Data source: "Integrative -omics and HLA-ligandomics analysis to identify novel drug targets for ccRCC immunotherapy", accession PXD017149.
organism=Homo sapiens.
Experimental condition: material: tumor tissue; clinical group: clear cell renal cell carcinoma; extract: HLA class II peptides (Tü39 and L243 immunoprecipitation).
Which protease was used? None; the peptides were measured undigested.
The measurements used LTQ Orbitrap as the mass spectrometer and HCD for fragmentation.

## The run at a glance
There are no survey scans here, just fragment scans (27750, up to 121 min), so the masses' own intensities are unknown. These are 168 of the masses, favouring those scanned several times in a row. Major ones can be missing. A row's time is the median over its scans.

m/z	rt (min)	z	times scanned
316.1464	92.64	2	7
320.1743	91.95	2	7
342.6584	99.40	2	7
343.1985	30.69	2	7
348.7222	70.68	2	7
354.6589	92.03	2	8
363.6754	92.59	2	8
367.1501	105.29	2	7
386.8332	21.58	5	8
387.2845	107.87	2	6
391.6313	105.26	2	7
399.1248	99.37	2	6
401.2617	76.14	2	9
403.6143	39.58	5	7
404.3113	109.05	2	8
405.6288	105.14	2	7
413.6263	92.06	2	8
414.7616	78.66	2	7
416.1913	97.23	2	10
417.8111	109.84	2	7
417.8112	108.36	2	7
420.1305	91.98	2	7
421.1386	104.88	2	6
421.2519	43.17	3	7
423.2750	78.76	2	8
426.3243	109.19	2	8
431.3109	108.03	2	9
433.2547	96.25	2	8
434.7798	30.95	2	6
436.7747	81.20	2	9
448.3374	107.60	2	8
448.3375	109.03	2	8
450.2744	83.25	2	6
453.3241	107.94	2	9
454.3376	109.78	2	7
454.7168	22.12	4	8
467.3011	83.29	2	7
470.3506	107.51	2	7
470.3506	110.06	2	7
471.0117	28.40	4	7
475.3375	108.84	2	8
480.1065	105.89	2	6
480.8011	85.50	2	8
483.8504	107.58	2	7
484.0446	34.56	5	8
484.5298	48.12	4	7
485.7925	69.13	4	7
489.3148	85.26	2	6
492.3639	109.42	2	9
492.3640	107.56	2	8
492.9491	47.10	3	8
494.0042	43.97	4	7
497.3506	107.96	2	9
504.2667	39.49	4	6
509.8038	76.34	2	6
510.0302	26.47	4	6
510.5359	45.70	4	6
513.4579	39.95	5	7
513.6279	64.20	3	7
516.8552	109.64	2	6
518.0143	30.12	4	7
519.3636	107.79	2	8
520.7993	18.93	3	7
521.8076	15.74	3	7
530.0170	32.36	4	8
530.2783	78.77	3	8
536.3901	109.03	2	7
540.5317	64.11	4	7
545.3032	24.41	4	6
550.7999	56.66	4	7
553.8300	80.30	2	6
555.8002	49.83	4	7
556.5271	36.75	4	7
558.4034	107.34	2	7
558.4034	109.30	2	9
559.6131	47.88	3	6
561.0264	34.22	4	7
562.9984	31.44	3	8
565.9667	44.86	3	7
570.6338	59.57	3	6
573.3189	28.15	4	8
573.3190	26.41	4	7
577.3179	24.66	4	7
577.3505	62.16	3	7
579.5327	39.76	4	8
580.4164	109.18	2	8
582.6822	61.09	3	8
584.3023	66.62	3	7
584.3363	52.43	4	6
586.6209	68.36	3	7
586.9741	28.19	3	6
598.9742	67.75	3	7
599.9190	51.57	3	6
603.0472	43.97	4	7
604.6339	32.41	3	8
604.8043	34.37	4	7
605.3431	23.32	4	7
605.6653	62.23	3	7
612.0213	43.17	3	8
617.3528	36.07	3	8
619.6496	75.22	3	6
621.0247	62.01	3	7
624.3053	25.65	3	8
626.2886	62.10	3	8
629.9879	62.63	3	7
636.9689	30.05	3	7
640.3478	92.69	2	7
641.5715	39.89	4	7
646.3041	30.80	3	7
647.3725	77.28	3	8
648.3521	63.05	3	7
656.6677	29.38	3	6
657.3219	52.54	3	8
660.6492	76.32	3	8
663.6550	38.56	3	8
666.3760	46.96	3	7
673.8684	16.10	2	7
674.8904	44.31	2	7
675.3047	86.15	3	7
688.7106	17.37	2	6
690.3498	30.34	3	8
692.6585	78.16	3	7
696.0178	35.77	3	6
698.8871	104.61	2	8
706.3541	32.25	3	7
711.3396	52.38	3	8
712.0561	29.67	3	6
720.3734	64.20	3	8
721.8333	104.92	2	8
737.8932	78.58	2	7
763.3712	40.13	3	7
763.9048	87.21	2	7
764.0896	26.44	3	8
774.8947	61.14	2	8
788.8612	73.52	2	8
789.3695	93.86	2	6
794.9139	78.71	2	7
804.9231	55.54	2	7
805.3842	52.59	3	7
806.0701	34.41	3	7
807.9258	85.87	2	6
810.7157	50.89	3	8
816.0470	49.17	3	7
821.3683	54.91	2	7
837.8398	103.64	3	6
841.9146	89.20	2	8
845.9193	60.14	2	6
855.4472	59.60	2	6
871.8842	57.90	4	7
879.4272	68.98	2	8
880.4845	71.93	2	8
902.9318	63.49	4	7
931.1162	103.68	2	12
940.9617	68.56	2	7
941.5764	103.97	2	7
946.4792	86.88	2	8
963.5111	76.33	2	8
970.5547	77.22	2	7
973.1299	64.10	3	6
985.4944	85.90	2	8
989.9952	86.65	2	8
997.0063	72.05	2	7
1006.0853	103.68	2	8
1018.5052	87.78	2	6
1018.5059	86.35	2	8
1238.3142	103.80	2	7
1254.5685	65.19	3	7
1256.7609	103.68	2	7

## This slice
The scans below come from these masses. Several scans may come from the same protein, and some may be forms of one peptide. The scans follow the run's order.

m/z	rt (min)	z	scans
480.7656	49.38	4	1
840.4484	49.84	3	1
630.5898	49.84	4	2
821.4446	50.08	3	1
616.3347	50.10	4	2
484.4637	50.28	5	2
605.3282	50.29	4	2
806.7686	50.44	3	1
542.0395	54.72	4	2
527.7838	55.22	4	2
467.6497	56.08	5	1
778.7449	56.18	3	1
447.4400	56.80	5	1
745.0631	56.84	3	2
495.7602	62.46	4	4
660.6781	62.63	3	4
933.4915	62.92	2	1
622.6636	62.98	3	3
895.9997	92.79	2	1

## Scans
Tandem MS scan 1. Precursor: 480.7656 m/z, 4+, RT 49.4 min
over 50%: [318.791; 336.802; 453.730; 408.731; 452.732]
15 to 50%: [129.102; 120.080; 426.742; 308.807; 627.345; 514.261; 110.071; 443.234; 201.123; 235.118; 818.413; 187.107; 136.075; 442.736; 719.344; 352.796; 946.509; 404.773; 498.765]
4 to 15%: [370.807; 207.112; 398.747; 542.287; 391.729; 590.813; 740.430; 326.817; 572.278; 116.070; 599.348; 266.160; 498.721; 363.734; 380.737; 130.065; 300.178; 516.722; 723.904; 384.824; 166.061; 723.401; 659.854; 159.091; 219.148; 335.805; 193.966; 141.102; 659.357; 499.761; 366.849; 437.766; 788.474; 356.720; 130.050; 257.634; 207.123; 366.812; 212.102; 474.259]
Peak annotations:
m/z 110.071: immonium H
m/z 116.070: y1
m/z 120.080: immonium F
m/z 201.123: a2
m/z 257.634: b4(2+)
m/z 443.234: y4
m/z 514.261: b4
m/z 542.287: y9(2+)
m/z 572.278: y5
m/z 590.813: y10(2+)
m/z 599.348: a5
m/z 627.345: b5
m/z 719.344: y6
m/z 723.401: b6-NH3
m/z 740.430: b6
m/z 818.413: y7
m/z 946.509: y8
Interpretation: DLERLLPHKVFEGNRP
P(correct): 99%
Also possible: none in contention

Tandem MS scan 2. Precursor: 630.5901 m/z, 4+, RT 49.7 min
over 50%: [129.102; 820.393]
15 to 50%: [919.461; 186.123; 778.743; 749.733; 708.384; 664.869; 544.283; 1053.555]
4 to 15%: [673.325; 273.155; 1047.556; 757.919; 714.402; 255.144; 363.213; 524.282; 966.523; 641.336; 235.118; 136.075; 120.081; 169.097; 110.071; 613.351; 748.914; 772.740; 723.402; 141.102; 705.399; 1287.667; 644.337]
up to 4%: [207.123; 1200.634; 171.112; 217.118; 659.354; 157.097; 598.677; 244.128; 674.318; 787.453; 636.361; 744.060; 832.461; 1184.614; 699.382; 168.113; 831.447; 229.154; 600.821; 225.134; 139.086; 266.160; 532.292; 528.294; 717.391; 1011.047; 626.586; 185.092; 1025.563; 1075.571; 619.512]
Peak annotations:
m/z 110.071: immonium H
m/z 120.081: immonium F
m/z 157.097: internal SP-CO
m/z 168.113: b2-H2O
m/z 169.097: b2-NH3
m/z 185.092: internal SP
m/z 186.123: b2
m/z 207.123: internal PH-CO
m/z 217.118: y2
m/z 235.118: internal PH
m/z 255.144: b3-H2O
m/z 266.160: internal HK
m/z 273.155: b3
m/z 363.213: internal PHK
m/z 524.282: y9(2+)
m/z 544.283: y5
m/z 641.336: y11(2+)
m/z 659.354: b17(3+)
m/z 673.325: y6
m/z 749.733: y19(3+)
m/z 778.743: y20(3+)
m/z 820.393: y7
m/z 919.461: y8
m/z 1011.047: y17(2+)
m/z 1047.556: y9
m/z 1075.571: y18(2+)
m/z 1184.614: y10
m/z 1200.634: b21(2+)
Interpretation: GKSPEDLERLLPHKVFEGNRPT
P(correct): 99%
Also possible: none in contention

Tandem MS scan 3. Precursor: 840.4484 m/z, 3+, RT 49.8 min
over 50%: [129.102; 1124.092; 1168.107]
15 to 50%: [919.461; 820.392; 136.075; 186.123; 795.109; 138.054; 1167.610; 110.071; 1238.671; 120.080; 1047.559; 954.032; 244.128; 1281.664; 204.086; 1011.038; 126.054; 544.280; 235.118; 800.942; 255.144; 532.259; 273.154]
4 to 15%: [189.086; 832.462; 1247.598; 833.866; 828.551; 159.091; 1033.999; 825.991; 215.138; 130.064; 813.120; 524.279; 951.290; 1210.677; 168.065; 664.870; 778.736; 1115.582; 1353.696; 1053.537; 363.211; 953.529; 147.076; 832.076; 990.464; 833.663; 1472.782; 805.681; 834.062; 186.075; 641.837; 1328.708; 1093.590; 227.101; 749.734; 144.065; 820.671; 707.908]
Same neutral mass as scan 2, at another charge and at about the same time. Shared peaks include that scan's y5, y7, y8, y9, y9(2+), y17(2+), y19(3+) and y20(3+).
Peak annotations:
m/z 110.071: immonium H
m/z 120.080: immonium F
m/z 186.123: b2
m/z 227.101: internal PE
m/z 235.118: internal PH
m/z 255.144: b3-H2O
m/z 273.154: b3
m/z 363.211: internal PHK
m/z 524.279: y9(2+)
m/z 544.280: y5
m/z 749.734: y19(3+)
m/z 778.736: y20(3+)
m/z 800.942: b14(2+)
m/z 820.392: y7
m/z 832.462: y14(2+)
m/z 919.461: y8
m/z 953.529: y16(2+)
m/z 954.032: y16(2+) isotope
m/z 1011.038: y17(2+)
m/z 1047.559: y9
m/z 1115.582: y19-NH3(2+)
m/z 1124.092: y19(2+)
m/z 1167.610: y20(2+)
m/z 1168.107: y20(2+) isotope
m/z 1210.677: a11
m/z 1238.671: b11
m/z 1281.664: y11
m/z 1472.782: b13
Interpretation: GKSPEDLERLLPHKVFEGNRPT
P(correct): 90%
Also possible: none in contention

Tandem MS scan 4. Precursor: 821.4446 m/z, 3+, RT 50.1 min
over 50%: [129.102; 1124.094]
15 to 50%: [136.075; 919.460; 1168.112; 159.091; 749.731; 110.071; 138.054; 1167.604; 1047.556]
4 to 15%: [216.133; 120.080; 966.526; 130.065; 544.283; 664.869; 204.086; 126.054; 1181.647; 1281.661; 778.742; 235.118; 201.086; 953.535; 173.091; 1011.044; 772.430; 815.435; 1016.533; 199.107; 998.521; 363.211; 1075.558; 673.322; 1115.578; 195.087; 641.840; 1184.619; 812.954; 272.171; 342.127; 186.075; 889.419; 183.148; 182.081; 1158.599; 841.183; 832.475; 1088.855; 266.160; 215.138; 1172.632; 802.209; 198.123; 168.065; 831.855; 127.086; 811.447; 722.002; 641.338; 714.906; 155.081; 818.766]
Against scan 3, this peptide measures about 57.01 Da lighter. Recurring here: scan 3's y11, y14(2+), y16(2+), y17(2+), y19(2+), y19(3+), y20(2+) and y20(3+). Moved by the same mass, divided by the ion's charge: that scan's b11 to 1181.647 (b10 here), b14(2+) to 772.430 (b13(2+) here).
Peak annotations:
m/z 110.071: immonium H
m/z 120.080: immonium F
m/z 198.123: b2-H2O
m/z 199.107: b2-NH3
m/z 216.133: b2
m/z 342.127: internal PED
m/z 363.211: internal PHK
m/z 544.283: y5
m/z 641.338: y11(2+)
m/z 641.840: y11(2+) isotope
m/z 673.322: y6
m/z 749.731: y19(3+)
m/z 772.430: b13(2+)
m/z 778.742: y20(3+)
m/z 812.954: b14-H2O(2+)
m/z 815.435: prec-H2O(3+)
m/z 832.475: y14(2+)
m/z 919.460: y8
m/z 953.535: y16(2+)
m/z 1011.044: y17(2+)
m/z 1047.556: y9
m/z 1075.558: y18(2+)
m/z 1115.578: y19-NH3(2+)
m/z 1124.094: y19(2+)
m/z 1158.599: y20-H2O(2+)
m/z 1167.604: y20(2+)
m/z 1168.112: y20(2+) isotope
m/z 1181.647: b10
m/z 1184.619: y10
m/z 1281.661: y11
Interpretation: KSPEDLERLLPHKVFEGNRPT
P(correct): 99%
Also possible: none in contention

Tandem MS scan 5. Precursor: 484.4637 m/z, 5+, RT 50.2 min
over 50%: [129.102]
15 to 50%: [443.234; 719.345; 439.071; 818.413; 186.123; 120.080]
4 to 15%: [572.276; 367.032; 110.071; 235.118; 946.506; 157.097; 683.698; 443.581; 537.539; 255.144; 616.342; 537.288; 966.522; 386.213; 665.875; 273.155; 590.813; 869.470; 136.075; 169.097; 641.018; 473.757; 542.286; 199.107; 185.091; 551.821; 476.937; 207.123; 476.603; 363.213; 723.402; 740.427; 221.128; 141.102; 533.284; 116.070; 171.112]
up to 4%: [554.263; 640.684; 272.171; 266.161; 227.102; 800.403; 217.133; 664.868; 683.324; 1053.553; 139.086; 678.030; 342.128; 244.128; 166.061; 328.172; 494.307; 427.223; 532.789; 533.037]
Relative to scan 3, this peptide measures about 101.04 Da lighter. Recurring here: that scan's b2 and b3. Shifted by that mass, divided by the ion's charge: scan 3's y5 to 443.234 (y4 here), y7 to 719.345 (y6 here), y8 to 818.413 (y7 here), y9 to 946.506 (y8 here), y9(2+) to 473.757 (y8(2+) here).
Peak annotations:
m/z 110.071: immonium H
m/z 116.070: y1
m/z 120.080: immonium F
m/z 157.097: internal SP-CO
m/z 169.097: b2-NH3
m/z 185.091: internal SP
m/z 186.123: b2
m/z 199.107: internal PE-CO
m/z 207.123: internal PH-CO
m/z 227.102: internal PE
m/z 235.118: internal PH
m/z 255.144: b3-H2O
m/z 266.161: internal HK
m/z 272.171: y2
m/z 273.155: b3
m/z 328.172: internal GNR
m/z 342.128: internal PED
m/z 363.213: internal PHK
m/z 386.213: y3
m/z 443.234: y4
m/z 473.757: y8(2+)
m/z 533.284: y9-H2O(2+)
m/z 542.286: y9(2+)
m/z 554.263: y5-H2O
m/z 572.276: y5
m/z 590.813: y10(2+)
m/z 616.342: b16(3+)
m/z 640.684: y16(3+)
m/z 641.018: y16(3+) isotope
m/z 683.698: y17(3+)
m/z 719.345: y6
m/z 800.403: y7-H2O
m/z 818.413: y7
m/z 946.506: y8
Interpretation: GKSPEDLERLLPHKVFEGNRP
P(correct): 99%
Also possible: none in contention

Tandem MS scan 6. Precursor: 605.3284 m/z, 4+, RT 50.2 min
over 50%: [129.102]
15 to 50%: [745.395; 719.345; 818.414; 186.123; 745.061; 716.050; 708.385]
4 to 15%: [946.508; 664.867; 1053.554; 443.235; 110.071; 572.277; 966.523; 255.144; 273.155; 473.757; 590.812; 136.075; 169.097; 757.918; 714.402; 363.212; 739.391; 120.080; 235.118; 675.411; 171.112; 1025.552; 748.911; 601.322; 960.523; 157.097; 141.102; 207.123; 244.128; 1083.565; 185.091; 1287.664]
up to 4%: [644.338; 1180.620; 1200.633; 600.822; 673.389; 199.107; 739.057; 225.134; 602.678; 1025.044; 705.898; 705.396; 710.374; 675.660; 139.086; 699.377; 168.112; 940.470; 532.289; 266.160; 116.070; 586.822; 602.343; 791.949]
Same neutral mass as scan 5, in a different charge state and at about the same time. The peaks in common include that scan's y1, y4, y5, y6, y7, y8, y8(2+) and y10(2+).
Peak annotations:
m/z 110.071: immonium H
m/z 116.070: y1
m/z 120.080: immonium F
m/z 157.097: internal SP-CO
m/z 168.112: b2-H2O
m/z 169.097: b2-NH3
m/z 185.091: internal SP
m/z 186.123: b2
m/z 207.123: internal PH-CO
m/z 235.118: internal PH
m/z 255.144: b3-H2O
m/z 266.160: internal HK
m/z 273.155: b3
m/z 363.212: internal PHK
m/z 443.235: y4
m/z 473.757: y8(2+)
m/z 572.277: y5
m/z 590.812: y10(2+)
m/z 600.822: prec-H2O(4+)
m/z 602.343: y15(3+)
m/z 602.678: y15(3+) isotope
m/z 716.050: y18(3+)
m/z 719.345: y6
m/z 745.061: y19(3+)
m/z 745.395: y19(3+) isotope
m/z 818.414: y7
m/z 946.508: y8
m/z 960.523: y16(2+)
m/z 1025.044: y17(2+)
m/z 1025.552: y17(2+) isotope
m/z 1083.565: y9
m/z 1180.620: y10
Interpretation: GKSPEDLERLLPHKVFEGNRP
P(correct): 99%
Also possible: none in contention

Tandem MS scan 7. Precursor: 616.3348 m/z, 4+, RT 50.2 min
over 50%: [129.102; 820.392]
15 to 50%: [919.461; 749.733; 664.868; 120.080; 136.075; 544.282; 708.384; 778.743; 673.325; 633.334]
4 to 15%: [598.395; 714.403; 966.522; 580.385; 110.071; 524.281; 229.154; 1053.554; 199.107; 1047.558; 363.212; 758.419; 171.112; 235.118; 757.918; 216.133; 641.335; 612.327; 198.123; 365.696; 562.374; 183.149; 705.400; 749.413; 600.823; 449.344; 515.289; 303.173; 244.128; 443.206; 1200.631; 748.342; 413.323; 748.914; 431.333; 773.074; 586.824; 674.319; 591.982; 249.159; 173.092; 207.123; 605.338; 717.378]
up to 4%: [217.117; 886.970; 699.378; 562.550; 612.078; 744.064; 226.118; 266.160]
Same neutral mass as scan 4, at another charge and at about the same time. The peaks in common include that scan's b2, y5, y6, y8, y9, y11(2+), y19(3+) and y20(3+).
Peak annotations:
m/z 110.071: immonium H
m/z 120.080: immonium F
m/z 198.123: b2-H2O
m/z 199.107: b2-NH3
m/z 207.123: internal PH-CO
m/z 216.133: b2
m/z 217.117: y2
m/z 235.118: internal PH
m/z 266.160: internal HK
m/z 363.212: internal PHK
m/z 515.289: b13(3+)
m/z 524.281: y9(2+)
m/z 544.282: y5
m/z 562.550: y19(4+)
m/z 612.078: prec-NH3(4+)
m/z 612.327: prec-NH3(4+) isotope
m/z 641.335: y11(2+)
m/z 673.325: y6
m/z 699.378: b12-H2O(2+)
m/z 708.384: b12(2+)
m/z 717.378: y18(3+)
m/z 749.733: y19(3+)
m/z 778.743: y20(3+)
m/z 820.392: y7
m/z 919.461: y8
m/z 1047.558: y9
Interpretation: KSPEDLERLLPHKVFEGNRPT
P(correct): 99%
Also possible: none in contention

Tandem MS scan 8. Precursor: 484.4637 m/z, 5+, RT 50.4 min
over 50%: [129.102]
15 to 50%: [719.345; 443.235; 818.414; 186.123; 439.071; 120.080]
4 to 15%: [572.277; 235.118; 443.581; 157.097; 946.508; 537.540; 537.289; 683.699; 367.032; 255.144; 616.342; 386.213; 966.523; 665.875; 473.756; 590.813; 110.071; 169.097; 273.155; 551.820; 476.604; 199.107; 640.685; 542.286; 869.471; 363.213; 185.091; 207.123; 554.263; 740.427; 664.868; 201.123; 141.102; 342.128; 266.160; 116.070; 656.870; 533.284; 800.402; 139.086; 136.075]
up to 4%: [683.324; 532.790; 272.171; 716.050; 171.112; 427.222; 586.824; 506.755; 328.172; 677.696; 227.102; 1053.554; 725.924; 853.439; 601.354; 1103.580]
The same precursor as scan 5 and at about the same time. The peaks in common include scan 5's y6, y7, y8, y8(2+), y9(2+), y10(2+), y16(3+) and y17(3+).
Peak annotations:
m/z 110.071: immonium H
m/z 116.070: y1
m/z 120.080: immonium F
m/z 157.097: internal SP-CO
m/z 169.097: b2-NH3
m/z 185.091: internal SP
m/z 186.123: b2
m/z 199.107: internal PE-CO
m/z 207.123: internal PH-CO
m/z 227.102: internal PE
m/z 235.118: internal PH
m/z 255.144: b3-H2O
m/z 266.160: internal HK
m/z 272.171: y2
m/z 273.155: b3
m/z 328.172: internal GNR
m/z 342.128: internal PED
m/z 363.213: internal PHK
m/z 386.213: y3
m/z 443.235: y4
m/z 473.756: y8(2+)
m/z 506.755: b9(2+)
m/z 533.284: y9-H2O(2+)
m/z 542.286: y9(2+)
m/z 554.263: y5-H2O
m/z 572.277: y5
m/z 590.813: y10(2+)
m/z 616.342: b16(3+)
m/z 640.685: y16(3+)
m/z 683.699: y17(3+)
m/z 716.050: y18(3+)
m/z 719.345: y6
m/z 800.402: y7-H2O
m/z 818.414: y7
m/z 946.508: y8
Interpretation: GKSPEDLERLLPHKVFEGNRP
P(correct): 99%
Also possible: none in contention

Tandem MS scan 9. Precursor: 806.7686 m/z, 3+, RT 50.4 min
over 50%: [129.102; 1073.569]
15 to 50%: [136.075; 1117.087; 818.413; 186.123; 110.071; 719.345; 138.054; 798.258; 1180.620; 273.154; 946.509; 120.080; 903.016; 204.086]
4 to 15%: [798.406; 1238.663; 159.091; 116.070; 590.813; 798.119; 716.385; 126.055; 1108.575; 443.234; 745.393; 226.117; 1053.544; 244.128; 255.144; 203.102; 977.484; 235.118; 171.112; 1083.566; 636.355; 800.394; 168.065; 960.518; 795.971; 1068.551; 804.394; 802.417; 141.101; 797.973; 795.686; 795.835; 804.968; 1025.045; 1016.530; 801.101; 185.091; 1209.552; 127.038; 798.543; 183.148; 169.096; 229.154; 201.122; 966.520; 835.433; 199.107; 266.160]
Same neutral mass as scan 6, in a different charge state and at about the same time. Recurring here: that scan's y6, y7, y8, y9, y10, y10(2+), y16(2+) and y17(2+).
Peak annotations:
m/z 110.071: immonium H
m/z 116.070: y1
m/z 120.080: immonium F
m/z 169.096: b2-NH3
m/z 185.091: internal SP
m/z 186.123: b2
m/z 235.118: internal PH
m/z 255.144: b3-H2O
m/z 266.160: internal HK
m/z 273.154: b3
m/z 443.234: y4
m/z 590.813: y10(2+)
m/z 719.345: y6
m/z 800.394: y7-H2O
m/z 818.413: y7
m/z 903.016: y15(2+)
m/z 946.509: y8
m/z 960.518: y16(2+)
m/z 1016.530: y17-NH3(2+)
m/z 1025.045: y17(2+)
m/z 1073.569: y18(2+)
m/z 1083.566: y9
m/z 1117.087: y19(2+)
m/z 1180.620: y10
m/z 1238.663: b11
Interpretation: GKSPEDLERLLPHKVFEGNRP
P(correct): 99%
Also possible: none in contention

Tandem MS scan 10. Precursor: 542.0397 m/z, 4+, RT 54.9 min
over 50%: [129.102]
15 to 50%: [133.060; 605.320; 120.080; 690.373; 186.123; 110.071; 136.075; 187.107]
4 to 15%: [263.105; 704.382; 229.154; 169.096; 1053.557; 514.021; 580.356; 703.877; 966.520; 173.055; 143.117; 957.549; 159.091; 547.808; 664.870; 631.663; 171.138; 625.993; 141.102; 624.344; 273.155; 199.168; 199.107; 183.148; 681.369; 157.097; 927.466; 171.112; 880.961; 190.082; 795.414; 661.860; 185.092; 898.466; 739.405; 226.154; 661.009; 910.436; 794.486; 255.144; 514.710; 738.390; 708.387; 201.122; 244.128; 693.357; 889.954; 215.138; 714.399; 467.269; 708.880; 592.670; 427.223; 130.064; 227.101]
Against scan 5, this peptide measures about 253.15 Da lighter. Recurring here: scan 5's b2 and b3. Shifted by that mass: that scan's y3 to 133.060 (y1 here), y4 to 190.082 (y2 here), y8 to 693.357 (y6 here).
Peak annotations:
m/z 110.071: immonium H
m/z 120.080: immonium F
m/z 133.060: y1
m/z 169.096: b2-NH3
m/z 173.055: y2-NH3
m/z 186.123: b2
m/z 190.082: y2
m/z 255.144: b3-H2O
m/z 273.155: b3
m/z 631.663: y16(3+)
m/z 693.357: y6
m/z 738.390: internal PHKVFE
m/z 889.954: y15-NH3(2+)
m/z 898.466: y15(2+)
m/z 910.436: y8-NH3
m/z 927.466: y8
Interpretation: GKSPEDLERLLPHKVFEGN
P(correct): 90%
Also possible: none in contention

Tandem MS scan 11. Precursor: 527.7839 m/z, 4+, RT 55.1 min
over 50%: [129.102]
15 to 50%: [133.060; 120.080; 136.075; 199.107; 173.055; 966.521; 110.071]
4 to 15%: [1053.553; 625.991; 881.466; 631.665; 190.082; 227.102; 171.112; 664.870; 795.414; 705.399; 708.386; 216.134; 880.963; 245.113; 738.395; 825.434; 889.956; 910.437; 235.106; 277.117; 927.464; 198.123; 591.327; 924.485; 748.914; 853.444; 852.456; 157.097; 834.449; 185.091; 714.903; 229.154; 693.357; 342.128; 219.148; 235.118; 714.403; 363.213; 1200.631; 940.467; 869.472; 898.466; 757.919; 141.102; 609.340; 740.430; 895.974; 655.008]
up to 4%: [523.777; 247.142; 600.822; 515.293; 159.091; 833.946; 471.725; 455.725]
Relative to scan 10, the neutral mass is about 57.02 Da lighter. The peaks in common include that scan's y1, y2, y6, y8, y15(2+) and y16(3+). Shifted by that mass: scan 10's b3 to 216.134 (b2 here).
Peak annotations:
m/z 110.071: immonium H
m/z 120.080: immonium F
m/z 133.060: y1
m/z 157.097: b3(2+)
m/z 173.055: y2-NH3
m/z 190.082: y2
m/z 198.123: b2-H2O
m/z 199.107: b2-NH3
m/z 216.134: b2
m/z 342.128: internal PED
m/z 363.213: internal PHK
m/z 455.725: y8-NH3(2+)
m/z 515.293: b13(3+)
m/z 591.327: b10(2+)
m/z 631.665: y16(3+)
m/z 693.357: y6
m/z 708.386: b12(2+)
m/z 738.395: internal PHKVFE
m/z 825.434: y14-NH3(2+)
m/z 833.946: y14(2+)
m/z 834.449: y14(2+) isotope
m/z 889.956: y15-NH3(2+)
m/z 898.466: y15(2+)
m/z 910.437: y8-NH3
m/z 927.464: y8
Interpretation: KSPEDLERLLPHKVFEGN
P(correct): 90%
Also possible: none in contention

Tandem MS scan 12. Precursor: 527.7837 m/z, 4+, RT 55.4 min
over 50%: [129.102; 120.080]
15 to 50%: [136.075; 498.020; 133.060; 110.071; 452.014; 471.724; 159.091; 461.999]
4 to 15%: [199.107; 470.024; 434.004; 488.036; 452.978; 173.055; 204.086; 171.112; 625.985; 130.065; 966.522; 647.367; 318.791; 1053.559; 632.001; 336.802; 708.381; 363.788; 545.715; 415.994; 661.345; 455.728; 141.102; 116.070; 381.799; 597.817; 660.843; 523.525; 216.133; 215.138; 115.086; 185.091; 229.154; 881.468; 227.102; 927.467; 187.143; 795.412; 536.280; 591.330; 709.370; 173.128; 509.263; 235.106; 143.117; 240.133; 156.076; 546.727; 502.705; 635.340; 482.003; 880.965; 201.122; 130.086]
The same precursor as scan 11 and at about the same time. The peaks in common include scan 11's b2, b10(2+), b12(2+), y1 and y8.
Peak annotations:
m/z 110.071: immonium H
m/z 120.080: immonium F
m/z 133.060: y1
m/z 173.055: y2-NH3
m/z 199.107: b2-NH3
m/z 216.133: b2
m/z 455.728: y8-NH3(2+)
m/z 523.525: prec-NH3(4+)
m/z 591.330: b10(2+)
m/z 708.381: b12(2+)
m/z 927.467: y8
Interpretation: KSPEDLERLLPHKVFEGN
P(correct): 60%
Also possible: none in contention

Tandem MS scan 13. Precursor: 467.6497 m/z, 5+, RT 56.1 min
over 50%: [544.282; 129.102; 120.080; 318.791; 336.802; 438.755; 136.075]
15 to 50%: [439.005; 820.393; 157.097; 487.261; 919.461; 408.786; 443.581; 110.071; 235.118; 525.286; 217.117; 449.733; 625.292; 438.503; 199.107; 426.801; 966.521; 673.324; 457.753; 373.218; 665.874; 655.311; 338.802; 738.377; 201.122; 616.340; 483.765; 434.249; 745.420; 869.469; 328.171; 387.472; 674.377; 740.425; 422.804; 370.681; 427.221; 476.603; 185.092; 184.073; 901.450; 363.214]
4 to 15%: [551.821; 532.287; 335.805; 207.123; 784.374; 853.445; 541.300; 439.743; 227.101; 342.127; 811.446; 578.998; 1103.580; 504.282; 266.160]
Against scan 7, this peptide measures about 128.10 Da lighter. Recurring here: scan 7's y2, y5, y6, y7 and y8.
Peak annotations:
m/z 110.071: immonium H
m/z 120.080: immonium F
m/z 157.097: a2
m/z 185.092: b2
m/z 199.107: y2-H2O
m/z 217.117: y2
m/z 328.171: internal GNR
m/z 342.127: internal PED
m/z 363.214: internal PHK
m/z 373.218: y3
m/z 487.261: y4
m/z 504.282: internal KVFE
m/z 544.282: y5
m/z 655.311: y6-H2O
m/z 673.324: y6
m/z 745.420: y13-H2O(2+)
m/z 820.393: y7
m/z 901.450: y8-H2O
m/z 919.461: y8
Interpretation: SPEDLERLLPHKVFEGNRPT
P(correct): 90%
Also possible: none in contention

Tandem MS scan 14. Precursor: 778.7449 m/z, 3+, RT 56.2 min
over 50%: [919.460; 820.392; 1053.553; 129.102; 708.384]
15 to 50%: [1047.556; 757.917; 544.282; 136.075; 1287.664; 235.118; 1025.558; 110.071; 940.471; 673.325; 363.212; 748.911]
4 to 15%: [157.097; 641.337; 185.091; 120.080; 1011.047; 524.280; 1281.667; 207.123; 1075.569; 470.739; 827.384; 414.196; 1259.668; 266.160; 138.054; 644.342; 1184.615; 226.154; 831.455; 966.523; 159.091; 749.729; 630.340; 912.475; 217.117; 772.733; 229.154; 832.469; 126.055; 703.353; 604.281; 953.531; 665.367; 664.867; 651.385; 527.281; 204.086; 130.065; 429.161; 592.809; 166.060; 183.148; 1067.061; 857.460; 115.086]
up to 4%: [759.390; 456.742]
Same neutral mass as scan 13, at another charge and at about the same time. Recurring here: that scan's b2, y2, y5, y6, y7 and y8.
Peak annotations:
m/z 110.071: immonium H
m/z 120.080: immonium F
m/z 157.097: a2
m/z 185.091: b2
m/z 207.123: internal PH-CO
m/z 217.117: y2
m/z 235.118: internal PH
m/z 266.160: internal HK
m/z 363.212: internal PHK
m/z 414.196: b7(2+)
m/z 429.161: b4
m/z 470.739: b8(2+)
m/z 524.280: y9(2+)
m/z 527.281: b9(2+)
m/z 544.282: y5
m/z 592.809: y10(2+)
m/z 641.337: y11(2+)
m/z 644.342: b11(2+)
m/z 673.325: y6
m/z 708.384: b12(2+)
m/z 748.911: b13-H2O(2+)
m/z 749.729: y19(3+)
m/z 757.917: b13(2+)
m/z 772.733: prec-H2O(3+)
m/z 820.392: y7
m/z 827.384: b7
m/z 831.455: b14(2+)
m/z 832.469: y14(2+)
m/z 912.475: a8
m/z 919.460: y8
m/z 940.471: b8
m/z 953.531: y16(2+)
m/z 1011.047: y17(2+)
m/z 1025.558: a9
m/z 1047.556: y9
m/z 1053.553: b9
m/z 1067.061: y18-NH3(2+)
m/z 1075.569: y18(2+)
m/z 1184.615: y10
m/z 1259.668: a11
m/z 1281.667: y11
m/z 1287.664: b11
Interpretation: SPEDLERLLPHKVFEGNRPT
P(correct): 99%
Also possible: none in contention

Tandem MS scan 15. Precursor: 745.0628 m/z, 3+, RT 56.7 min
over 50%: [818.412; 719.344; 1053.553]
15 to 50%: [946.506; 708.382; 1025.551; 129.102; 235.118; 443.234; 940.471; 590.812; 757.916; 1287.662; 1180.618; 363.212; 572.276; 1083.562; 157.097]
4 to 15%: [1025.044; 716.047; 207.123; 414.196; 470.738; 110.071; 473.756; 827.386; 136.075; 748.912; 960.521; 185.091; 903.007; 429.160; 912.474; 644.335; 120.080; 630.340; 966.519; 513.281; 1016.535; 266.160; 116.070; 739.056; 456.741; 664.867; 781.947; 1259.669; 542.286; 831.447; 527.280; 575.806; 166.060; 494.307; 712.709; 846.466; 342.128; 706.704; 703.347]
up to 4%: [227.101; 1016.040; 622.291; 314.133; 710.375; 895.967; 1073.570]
Relative to scan 13, the neutral mass is about 101.05 Da lighter. The peaks in common include scan 13's b2. Shifted by that mass: scan 13's y2 to 116.070 (y1 here), y5 to 443.234 (y4 here), y6 to 572.276 (y5 here), y7 to 719.344 (y6 here), y8 to 818.412 (y7 here).
Peak annotations:
m/z 110.071: immonium H
m/z 116.070: y1
m/z 120.080: immonium F
m/z 157.097: a2
m/z 185.091: b2
m/z 207.123: internal PH-CO
m/z 227.101: internal PE
m/z 235.118: internal PH
m/z 266.160: internal HK
m/z 314.133: b3
m/z 342.128: internal PED
m/z 363.212: internal PHK
m/z 414.196: b7(2+)
m/z 429.160: b4
m/z 443.234: y4
m/z 470.738: b8(2+)
m/z 473.756: y8(2+)
m/z 527.280: b9(2+)
m/z 542.286: y9(2+)
m/z 572.276: y5
m/z 575.806: b10(2+)
m/z 590.812: y10(2+)
m/z 644.335: b11(2+)
m/z 708.382: b12(2+)
m/z 716.047: y18(3+)
m/z 719.344: y6
m/z 739.056: prec-H2O(3+)
m/z 748.912: b13-H2O(2+)
m/z 757.916: b13(2+)
m/z 781.947: y13(2+)
m/z 818.412: y7
m/z 827.386: b7
m/z 831.447: b14(2+)
m/z 846.466: y14(2+)
m/z 895.967: b15(2+)
m/z 903.007: y15(2+)
m/z 912.474: a8
m/z 940.471: b8
m/z 946.506: y8
m/z 960.521: y16(2+)
m/z 1016.040: y17-H2O(2+)
m/z 1016.535: y17-NH3(2+)
m/z 1025.044: y17(2+)
m/z 1025.551: a9
m/z 1053.553: b9
m/z 1073.570: y18(2+)
m/z 1083.562: y9
m/z 1180.618: y10
m/z 1259.669: a11
m/z 1287.662: b11
Interpretation: SPEDLERLLPHKVFEGNRP
P(correct): 99%
Also possible: none in contention

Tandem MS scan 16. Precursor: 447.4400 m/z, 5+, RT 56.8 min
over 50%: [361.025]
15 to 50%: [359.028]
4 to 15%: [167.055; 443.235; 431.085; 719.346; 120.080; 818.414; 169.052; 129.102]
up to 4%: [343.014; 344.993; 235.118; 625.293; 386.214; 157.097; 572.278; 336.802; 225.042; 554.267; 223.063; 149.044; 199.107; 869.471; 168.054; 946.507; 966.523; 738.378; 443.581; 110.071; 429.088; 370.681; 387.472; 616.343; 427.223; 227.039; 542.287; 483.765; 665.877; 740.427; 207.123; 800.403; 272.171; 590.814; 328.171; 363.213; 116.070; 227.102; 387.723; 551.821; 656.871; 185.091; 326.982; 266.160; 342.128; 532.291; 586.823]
The same neutral mass as scan 15, at another charge and at about the same time. The peaks in common include that scan's y1, y4, y5, y6, y7, y8, y9(2+) and y10(2+).
Peak annotations:
m/z 110.071: immonium H
m/z 116.070: y1
m/z 120.080: immonium F
m/z 157.097: a2
m/z 185.091: b2
m/z 272.171: y2
m/z 386.214: y3
m/z 443.235: y4
m/z 542.287: y9(2+)
m/z 554.267: y5-H2O
m/z 572.278: y5
m/z 590.814: y10(2+)
m/z 719.346: y6
m/z 800.403: y7-H2O
m/z 818.414: y7
m/z 946.507: y8
Interpretation: SPEDLERLLPHKVFEGNRP
P(correct): 99%
Also possible: none in contention

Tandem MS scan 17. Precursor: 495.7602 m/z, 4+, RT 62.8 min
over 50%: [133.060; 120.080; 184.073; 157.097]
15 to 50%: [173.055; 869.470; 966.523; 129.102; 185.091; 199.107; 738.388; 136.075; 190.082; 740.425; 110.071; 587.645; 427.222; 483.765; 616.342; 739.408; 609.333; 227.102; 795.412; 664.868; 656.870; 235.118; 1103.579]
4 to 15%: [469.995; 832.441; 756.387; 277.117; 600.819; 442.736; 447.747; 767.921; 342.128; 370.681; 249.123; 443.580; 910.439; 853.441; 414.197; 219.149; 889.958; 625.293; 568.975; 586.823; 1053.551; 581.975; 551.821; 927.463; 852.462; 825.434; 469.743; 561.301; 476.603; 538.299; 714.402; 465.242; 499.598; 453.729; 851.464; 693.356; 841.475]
Against scan 11, this peptide measures about 128.09 Da lighter. Shared peaks include that scan's y1, y2, y6 and y8.
Peak annotations:
m/z 110.071: immonium H
m/z 120.080: immonium F
m/z 133.060: y1
m/z 157.097: a2
m/z 173.055: y2-NH3
m/z 185.091: b2
m/z 190.082: y2
m/z 342.128: internal PED
m/z 414.197: b7(2+)
m/z 693.356: y6
m/z 738.388: internal PHKVFE
m/z 767.921: y13-NH3(2+)
m/z 825.434: y14-NH3(2+)
m/z 889.958: y15-NH3(2+)
m/z 910.439: y8-NH3
m/z 927.463: y8
m/z 1053.551: b9
Interpretation: SPEDLERLLPHKVFEGN
P(correct): 90%
Also possible: none in contention

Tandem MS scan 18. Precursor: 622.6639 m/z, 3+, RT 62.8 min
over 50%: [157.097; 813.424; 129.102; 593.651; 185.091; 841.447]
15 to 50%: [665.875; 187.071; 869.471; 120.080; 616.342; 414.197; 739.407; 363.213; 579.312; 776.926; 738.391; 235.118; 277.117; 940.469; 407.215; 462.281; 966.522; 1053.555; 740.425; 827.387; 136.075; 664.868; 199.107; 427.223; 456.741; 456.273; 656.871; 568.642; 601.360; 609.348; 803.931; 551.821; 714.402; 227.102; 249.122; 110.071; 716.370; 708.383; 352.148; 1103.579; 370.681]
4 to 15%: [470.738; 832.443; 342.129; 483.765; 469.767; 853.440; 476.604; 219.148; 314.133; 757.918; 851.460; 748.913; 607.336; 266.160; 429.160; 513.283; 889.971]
Against scan 17, this peptide measures about 114.04 Da lighter. Shared peaks include that scan's b2, b7(2+) and b9. Shifted by that mass: scan 17's y6 to 579.312 (y5 here), y8 to 813.424 (y7 here).
Peak annotations:
m/z 110.071: immonium H
m/z 120.080: immonium F
m/z 157.097: a2
m/z 185.091: b2
m/z 187.071: y2-H2O
m/z 199.107: internal PE-CO
m/z 227.102: internal PE
m/z 235.118: internal PH
m/z 249.122: internal FE-CO
m/z 266.160: internal HK
m/z 277.117: internal FE
m/z 314.133: b3
m/z 342.129: internal PED
m/z 352.148: y3
m/z 363.213: internal PHK
m/z 407.215: y7(2+)
m/z 414.197: b7(2+)
m/z 429.160: b4
m/z 462.281: internal PHKV
m/z 470.738: b8(2+)
m/z 579.312: y5
m/z 593.651: y15(3+)
m/z 609.348: internal PHKVF
m/z 708.383: b12(2+)
m/z 716.370: y6
m/z 738.391: internal PHKVFE
m/z 748.913: b13-H2O(2+)
m/z 757.918: b13(2+)
m/z 776.926: y13(2+)
m/z 813.424: y7
m/z 827.387: b7
m/z 832.443: y14-H2O(2+)
m/z 841.447: y14(2+)
m/z 889.971: y15(2+)
m/z 940.469: b8
m/z 1053.555: b9
Interpretation: SPEDLERLLPHKVFEG
P(correct): 99%
Also possible: none in contention

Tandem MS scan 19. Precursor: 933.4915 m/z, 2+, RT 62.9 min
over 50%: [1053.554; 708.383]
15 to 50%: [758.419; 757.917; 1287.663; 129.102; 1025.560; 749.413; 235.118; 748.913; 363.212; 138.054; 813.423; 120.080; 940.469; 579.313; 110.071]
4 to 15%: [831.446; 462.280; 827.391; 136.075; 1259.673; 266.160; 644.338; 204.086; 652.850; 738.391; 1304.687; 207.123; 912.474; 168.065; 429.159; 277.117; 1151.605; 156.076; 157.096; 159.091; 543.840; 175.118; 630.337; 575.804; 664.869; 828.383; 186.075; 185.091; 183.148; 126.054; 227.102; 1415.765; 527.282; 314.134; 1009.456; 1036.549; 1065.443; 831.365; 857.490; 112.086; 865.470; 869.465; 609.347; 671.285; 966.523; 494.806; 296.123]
Same neutral mass as scan 18, at another charge and at about the same time. The peaks in common include scan 18's b4, b7, b8, b9, b12(2+), b13(2+), y5 and y7.
Peak annotations:
m/z 110.071: immonium H
m/z 112.086: immonium R-NH3
m/z 120.080: immonium F
m/z 157.096: a2
m/z 185.091: b2
m/z 207.123: internal PH-CO
m/z 227.102: internal PE
m/z 235.118: internal PH
m/z 266.160: internal HK
m/z 277.117: internal FE
m/z 296.123: b3-H2O
m/z 314.134: b3
m/z 363.212: internal PHK
m/z 429.159: b4
m/z 462.280: internal PHKV
m/z 527.282: b9(2+)
m/z 575.804: b10(2+)
m/z 579.313: y5
m/z 609.347: internal PHKVF
m/z 644.338: b11(2+)
m/z 671.285: b6
m/z 708.383: b12(2+)
m/z 738.391: internal PHKVFE
m/z 748.913: b13-H2O(2+)
m/z 749.413: b13-H2O(2+) isotope
m/z 757.917: b13(2+)
m/z 758.419: b13(2+) isotope
m/z 813.423: y7
m/z 827.391: b7
m/z 831.446: b14(2+)
m/z 912.474: a8
m/z 940.469: b8
m/z 1025.560: a9
m/z 1053.554: b9
m/z 1259.673: a11
m/z 1287.663: b11
m/z 1415.765: b12
Interpretation: SPEDLERLLPHKVFEG
P(correct): 98%
Also possible: none in contention

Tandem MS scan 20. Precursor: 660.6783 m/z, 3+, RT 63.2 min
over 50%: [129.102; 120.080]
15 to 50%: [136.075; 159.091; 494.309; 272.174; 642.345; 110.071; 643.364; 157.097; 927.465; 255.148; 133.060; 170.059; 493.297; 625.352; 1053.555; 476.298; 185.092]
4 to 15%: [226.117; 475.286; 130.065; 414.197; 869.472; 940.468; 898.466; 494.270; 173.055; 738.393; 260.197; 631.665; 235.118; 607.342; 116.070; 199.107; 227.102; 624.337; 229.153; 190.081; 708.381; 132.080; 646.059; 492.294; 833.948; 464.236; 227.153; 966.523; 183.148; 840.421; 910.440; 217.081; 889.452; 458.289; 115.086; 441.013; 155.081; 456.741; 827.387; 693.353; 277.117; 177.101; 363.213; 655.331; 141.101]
The same neutral mass as scan 17, at another charge and at about the same time. Shared peaks include that scan's b2, b7(2+), b9, y1, y2, y6 and y8.
Peak annotations:
m/z 110.071: immonium H
m/z 120.080: immonium F
m/z 133.060: y1
m/z 157.097: a2
m/z 173.055: y2-NH3
m/z 185.092: b2
m/z 190.081: y2
m/z 363.213: internal PHK
m/z 414.197: b7(2+)
m/z 464.236: y8(2+)
m/z 476.298: internal LPHK
m/z 631.665: y16(3+)
m/z 693.353: y6
m/z 708.381: b12(2+)
m/z 738.393: internal PHKVFE
m/z 827.387: b7
m/z 833.948: y14(2+)
m/z 898.466: y15(2+)
m/z 910.440: y8-NH3
m/z 927.465: y8
m/z 940.468: b8
m/z 1053.555: b9
Interpretation: SPEDLERLLPHKVFEGN
P(correct): 99%
Also possible: none in contention

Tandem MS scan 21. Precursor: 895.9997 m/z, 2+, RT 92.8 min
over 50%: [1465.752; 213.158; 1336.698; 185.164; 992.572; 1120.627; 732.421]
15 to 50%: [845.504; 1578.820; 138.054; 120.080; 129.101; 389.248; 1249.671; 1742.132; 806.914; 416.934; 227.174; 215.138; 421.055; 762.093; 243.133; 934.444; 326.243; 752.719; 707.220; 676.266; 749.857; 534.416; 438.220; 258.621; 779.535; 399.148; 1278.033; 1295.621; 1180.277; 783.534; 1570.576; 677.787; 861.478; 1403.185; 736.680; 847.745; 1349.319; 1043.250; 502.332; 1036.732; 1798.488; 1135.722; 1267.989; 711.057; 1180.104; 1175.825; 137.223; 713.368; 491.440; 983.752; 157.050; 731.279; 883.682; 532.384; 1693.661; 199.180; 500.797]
Peak annotations:
m/z 120.080: immonium F
m/z 185.164: a2
m/z 199.180: internal LL-CO
m/z 213.158: b2
m/z 215.138: internal LT
m/z 227.174: internal LL
m/z 243.133: internal LE
m/z 326.243: b3
m/z 389.248: y3
m/z 502.332: y4
m/z 732.421: y6
m/z 845.504: y7
m/z 992.572: y8
m/z 1120.627: y9
m/z 1249.671: y10
m/z 1336.698: y11
m/z 1465.752: y12
m/z 1578.820: y13
Interpretation: VLLESEQFLTELTRL
P(correct): 99%
Also possible: none in contention

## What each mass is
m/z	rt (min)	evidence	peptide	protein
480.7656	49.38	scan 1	DLERLLPHKVFEGNRP	GPI
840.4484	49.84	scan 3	GKSPEDLERLLPHKVFEGNRPT	GPI
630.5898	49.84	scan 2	GKSPEDLERLLPHKVFEGNRPT	GPI
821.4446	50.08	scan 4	KSPEDLERLLPHKVFEGNRPT	GPI
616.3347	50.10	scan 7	KSPEDLERLLPHKVFEGNRPT	GPI
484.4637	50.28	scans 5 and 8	GKSPEDLERLLPHKVFEGNRP	GPI
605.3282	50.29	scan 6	GKSPEDLERLLPHKVFEGNRP	GPI
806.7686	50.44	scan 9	GKSPEDLERLLPHKVFEGNRP	GPI
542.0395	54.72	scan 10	GKSPEDLERLLPHKVFEGN	GPI
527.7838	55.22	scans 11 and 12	KSPEDLERLLPHKVFEGN	GPI
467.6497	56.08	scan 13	SPEDLERLLPHKVFEGNRPT	GPI
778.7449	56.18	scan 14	SPEDLERLLPHKVFEGNRPT	GPI
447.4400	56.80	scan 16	SPEDLERLLPHKVFEGNRP	GPI
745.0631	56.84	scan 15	SPEDLERLLPHKVFEGNRP	GPI
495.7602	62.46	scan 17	SPEDLERLLPHKVFEGN	GPI
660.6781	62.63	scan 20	SPEDLERLLPHKVFEGN	GPI
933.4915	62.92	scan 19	SPEDLERLLPHKVFEG	GPI
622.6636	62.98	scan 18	SPEDLERLLPHKVFEG	GPI
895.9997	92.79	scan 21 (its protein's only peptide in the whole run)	VLLESEQFLTELTRL	SRP14 (rests on one peptide)

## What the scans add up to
- Scans 1, 2, 3, 4, 5, 6, 7, 8, 9, 10, 11, 13, 14, 15, 16, 17, 18, 19 and 20: 10 peptides of Glucose-6-phosphate isomerase (GPI, P06744). These scans cover residues 453-474 of its 558 residues. Scan 12 may belong here too.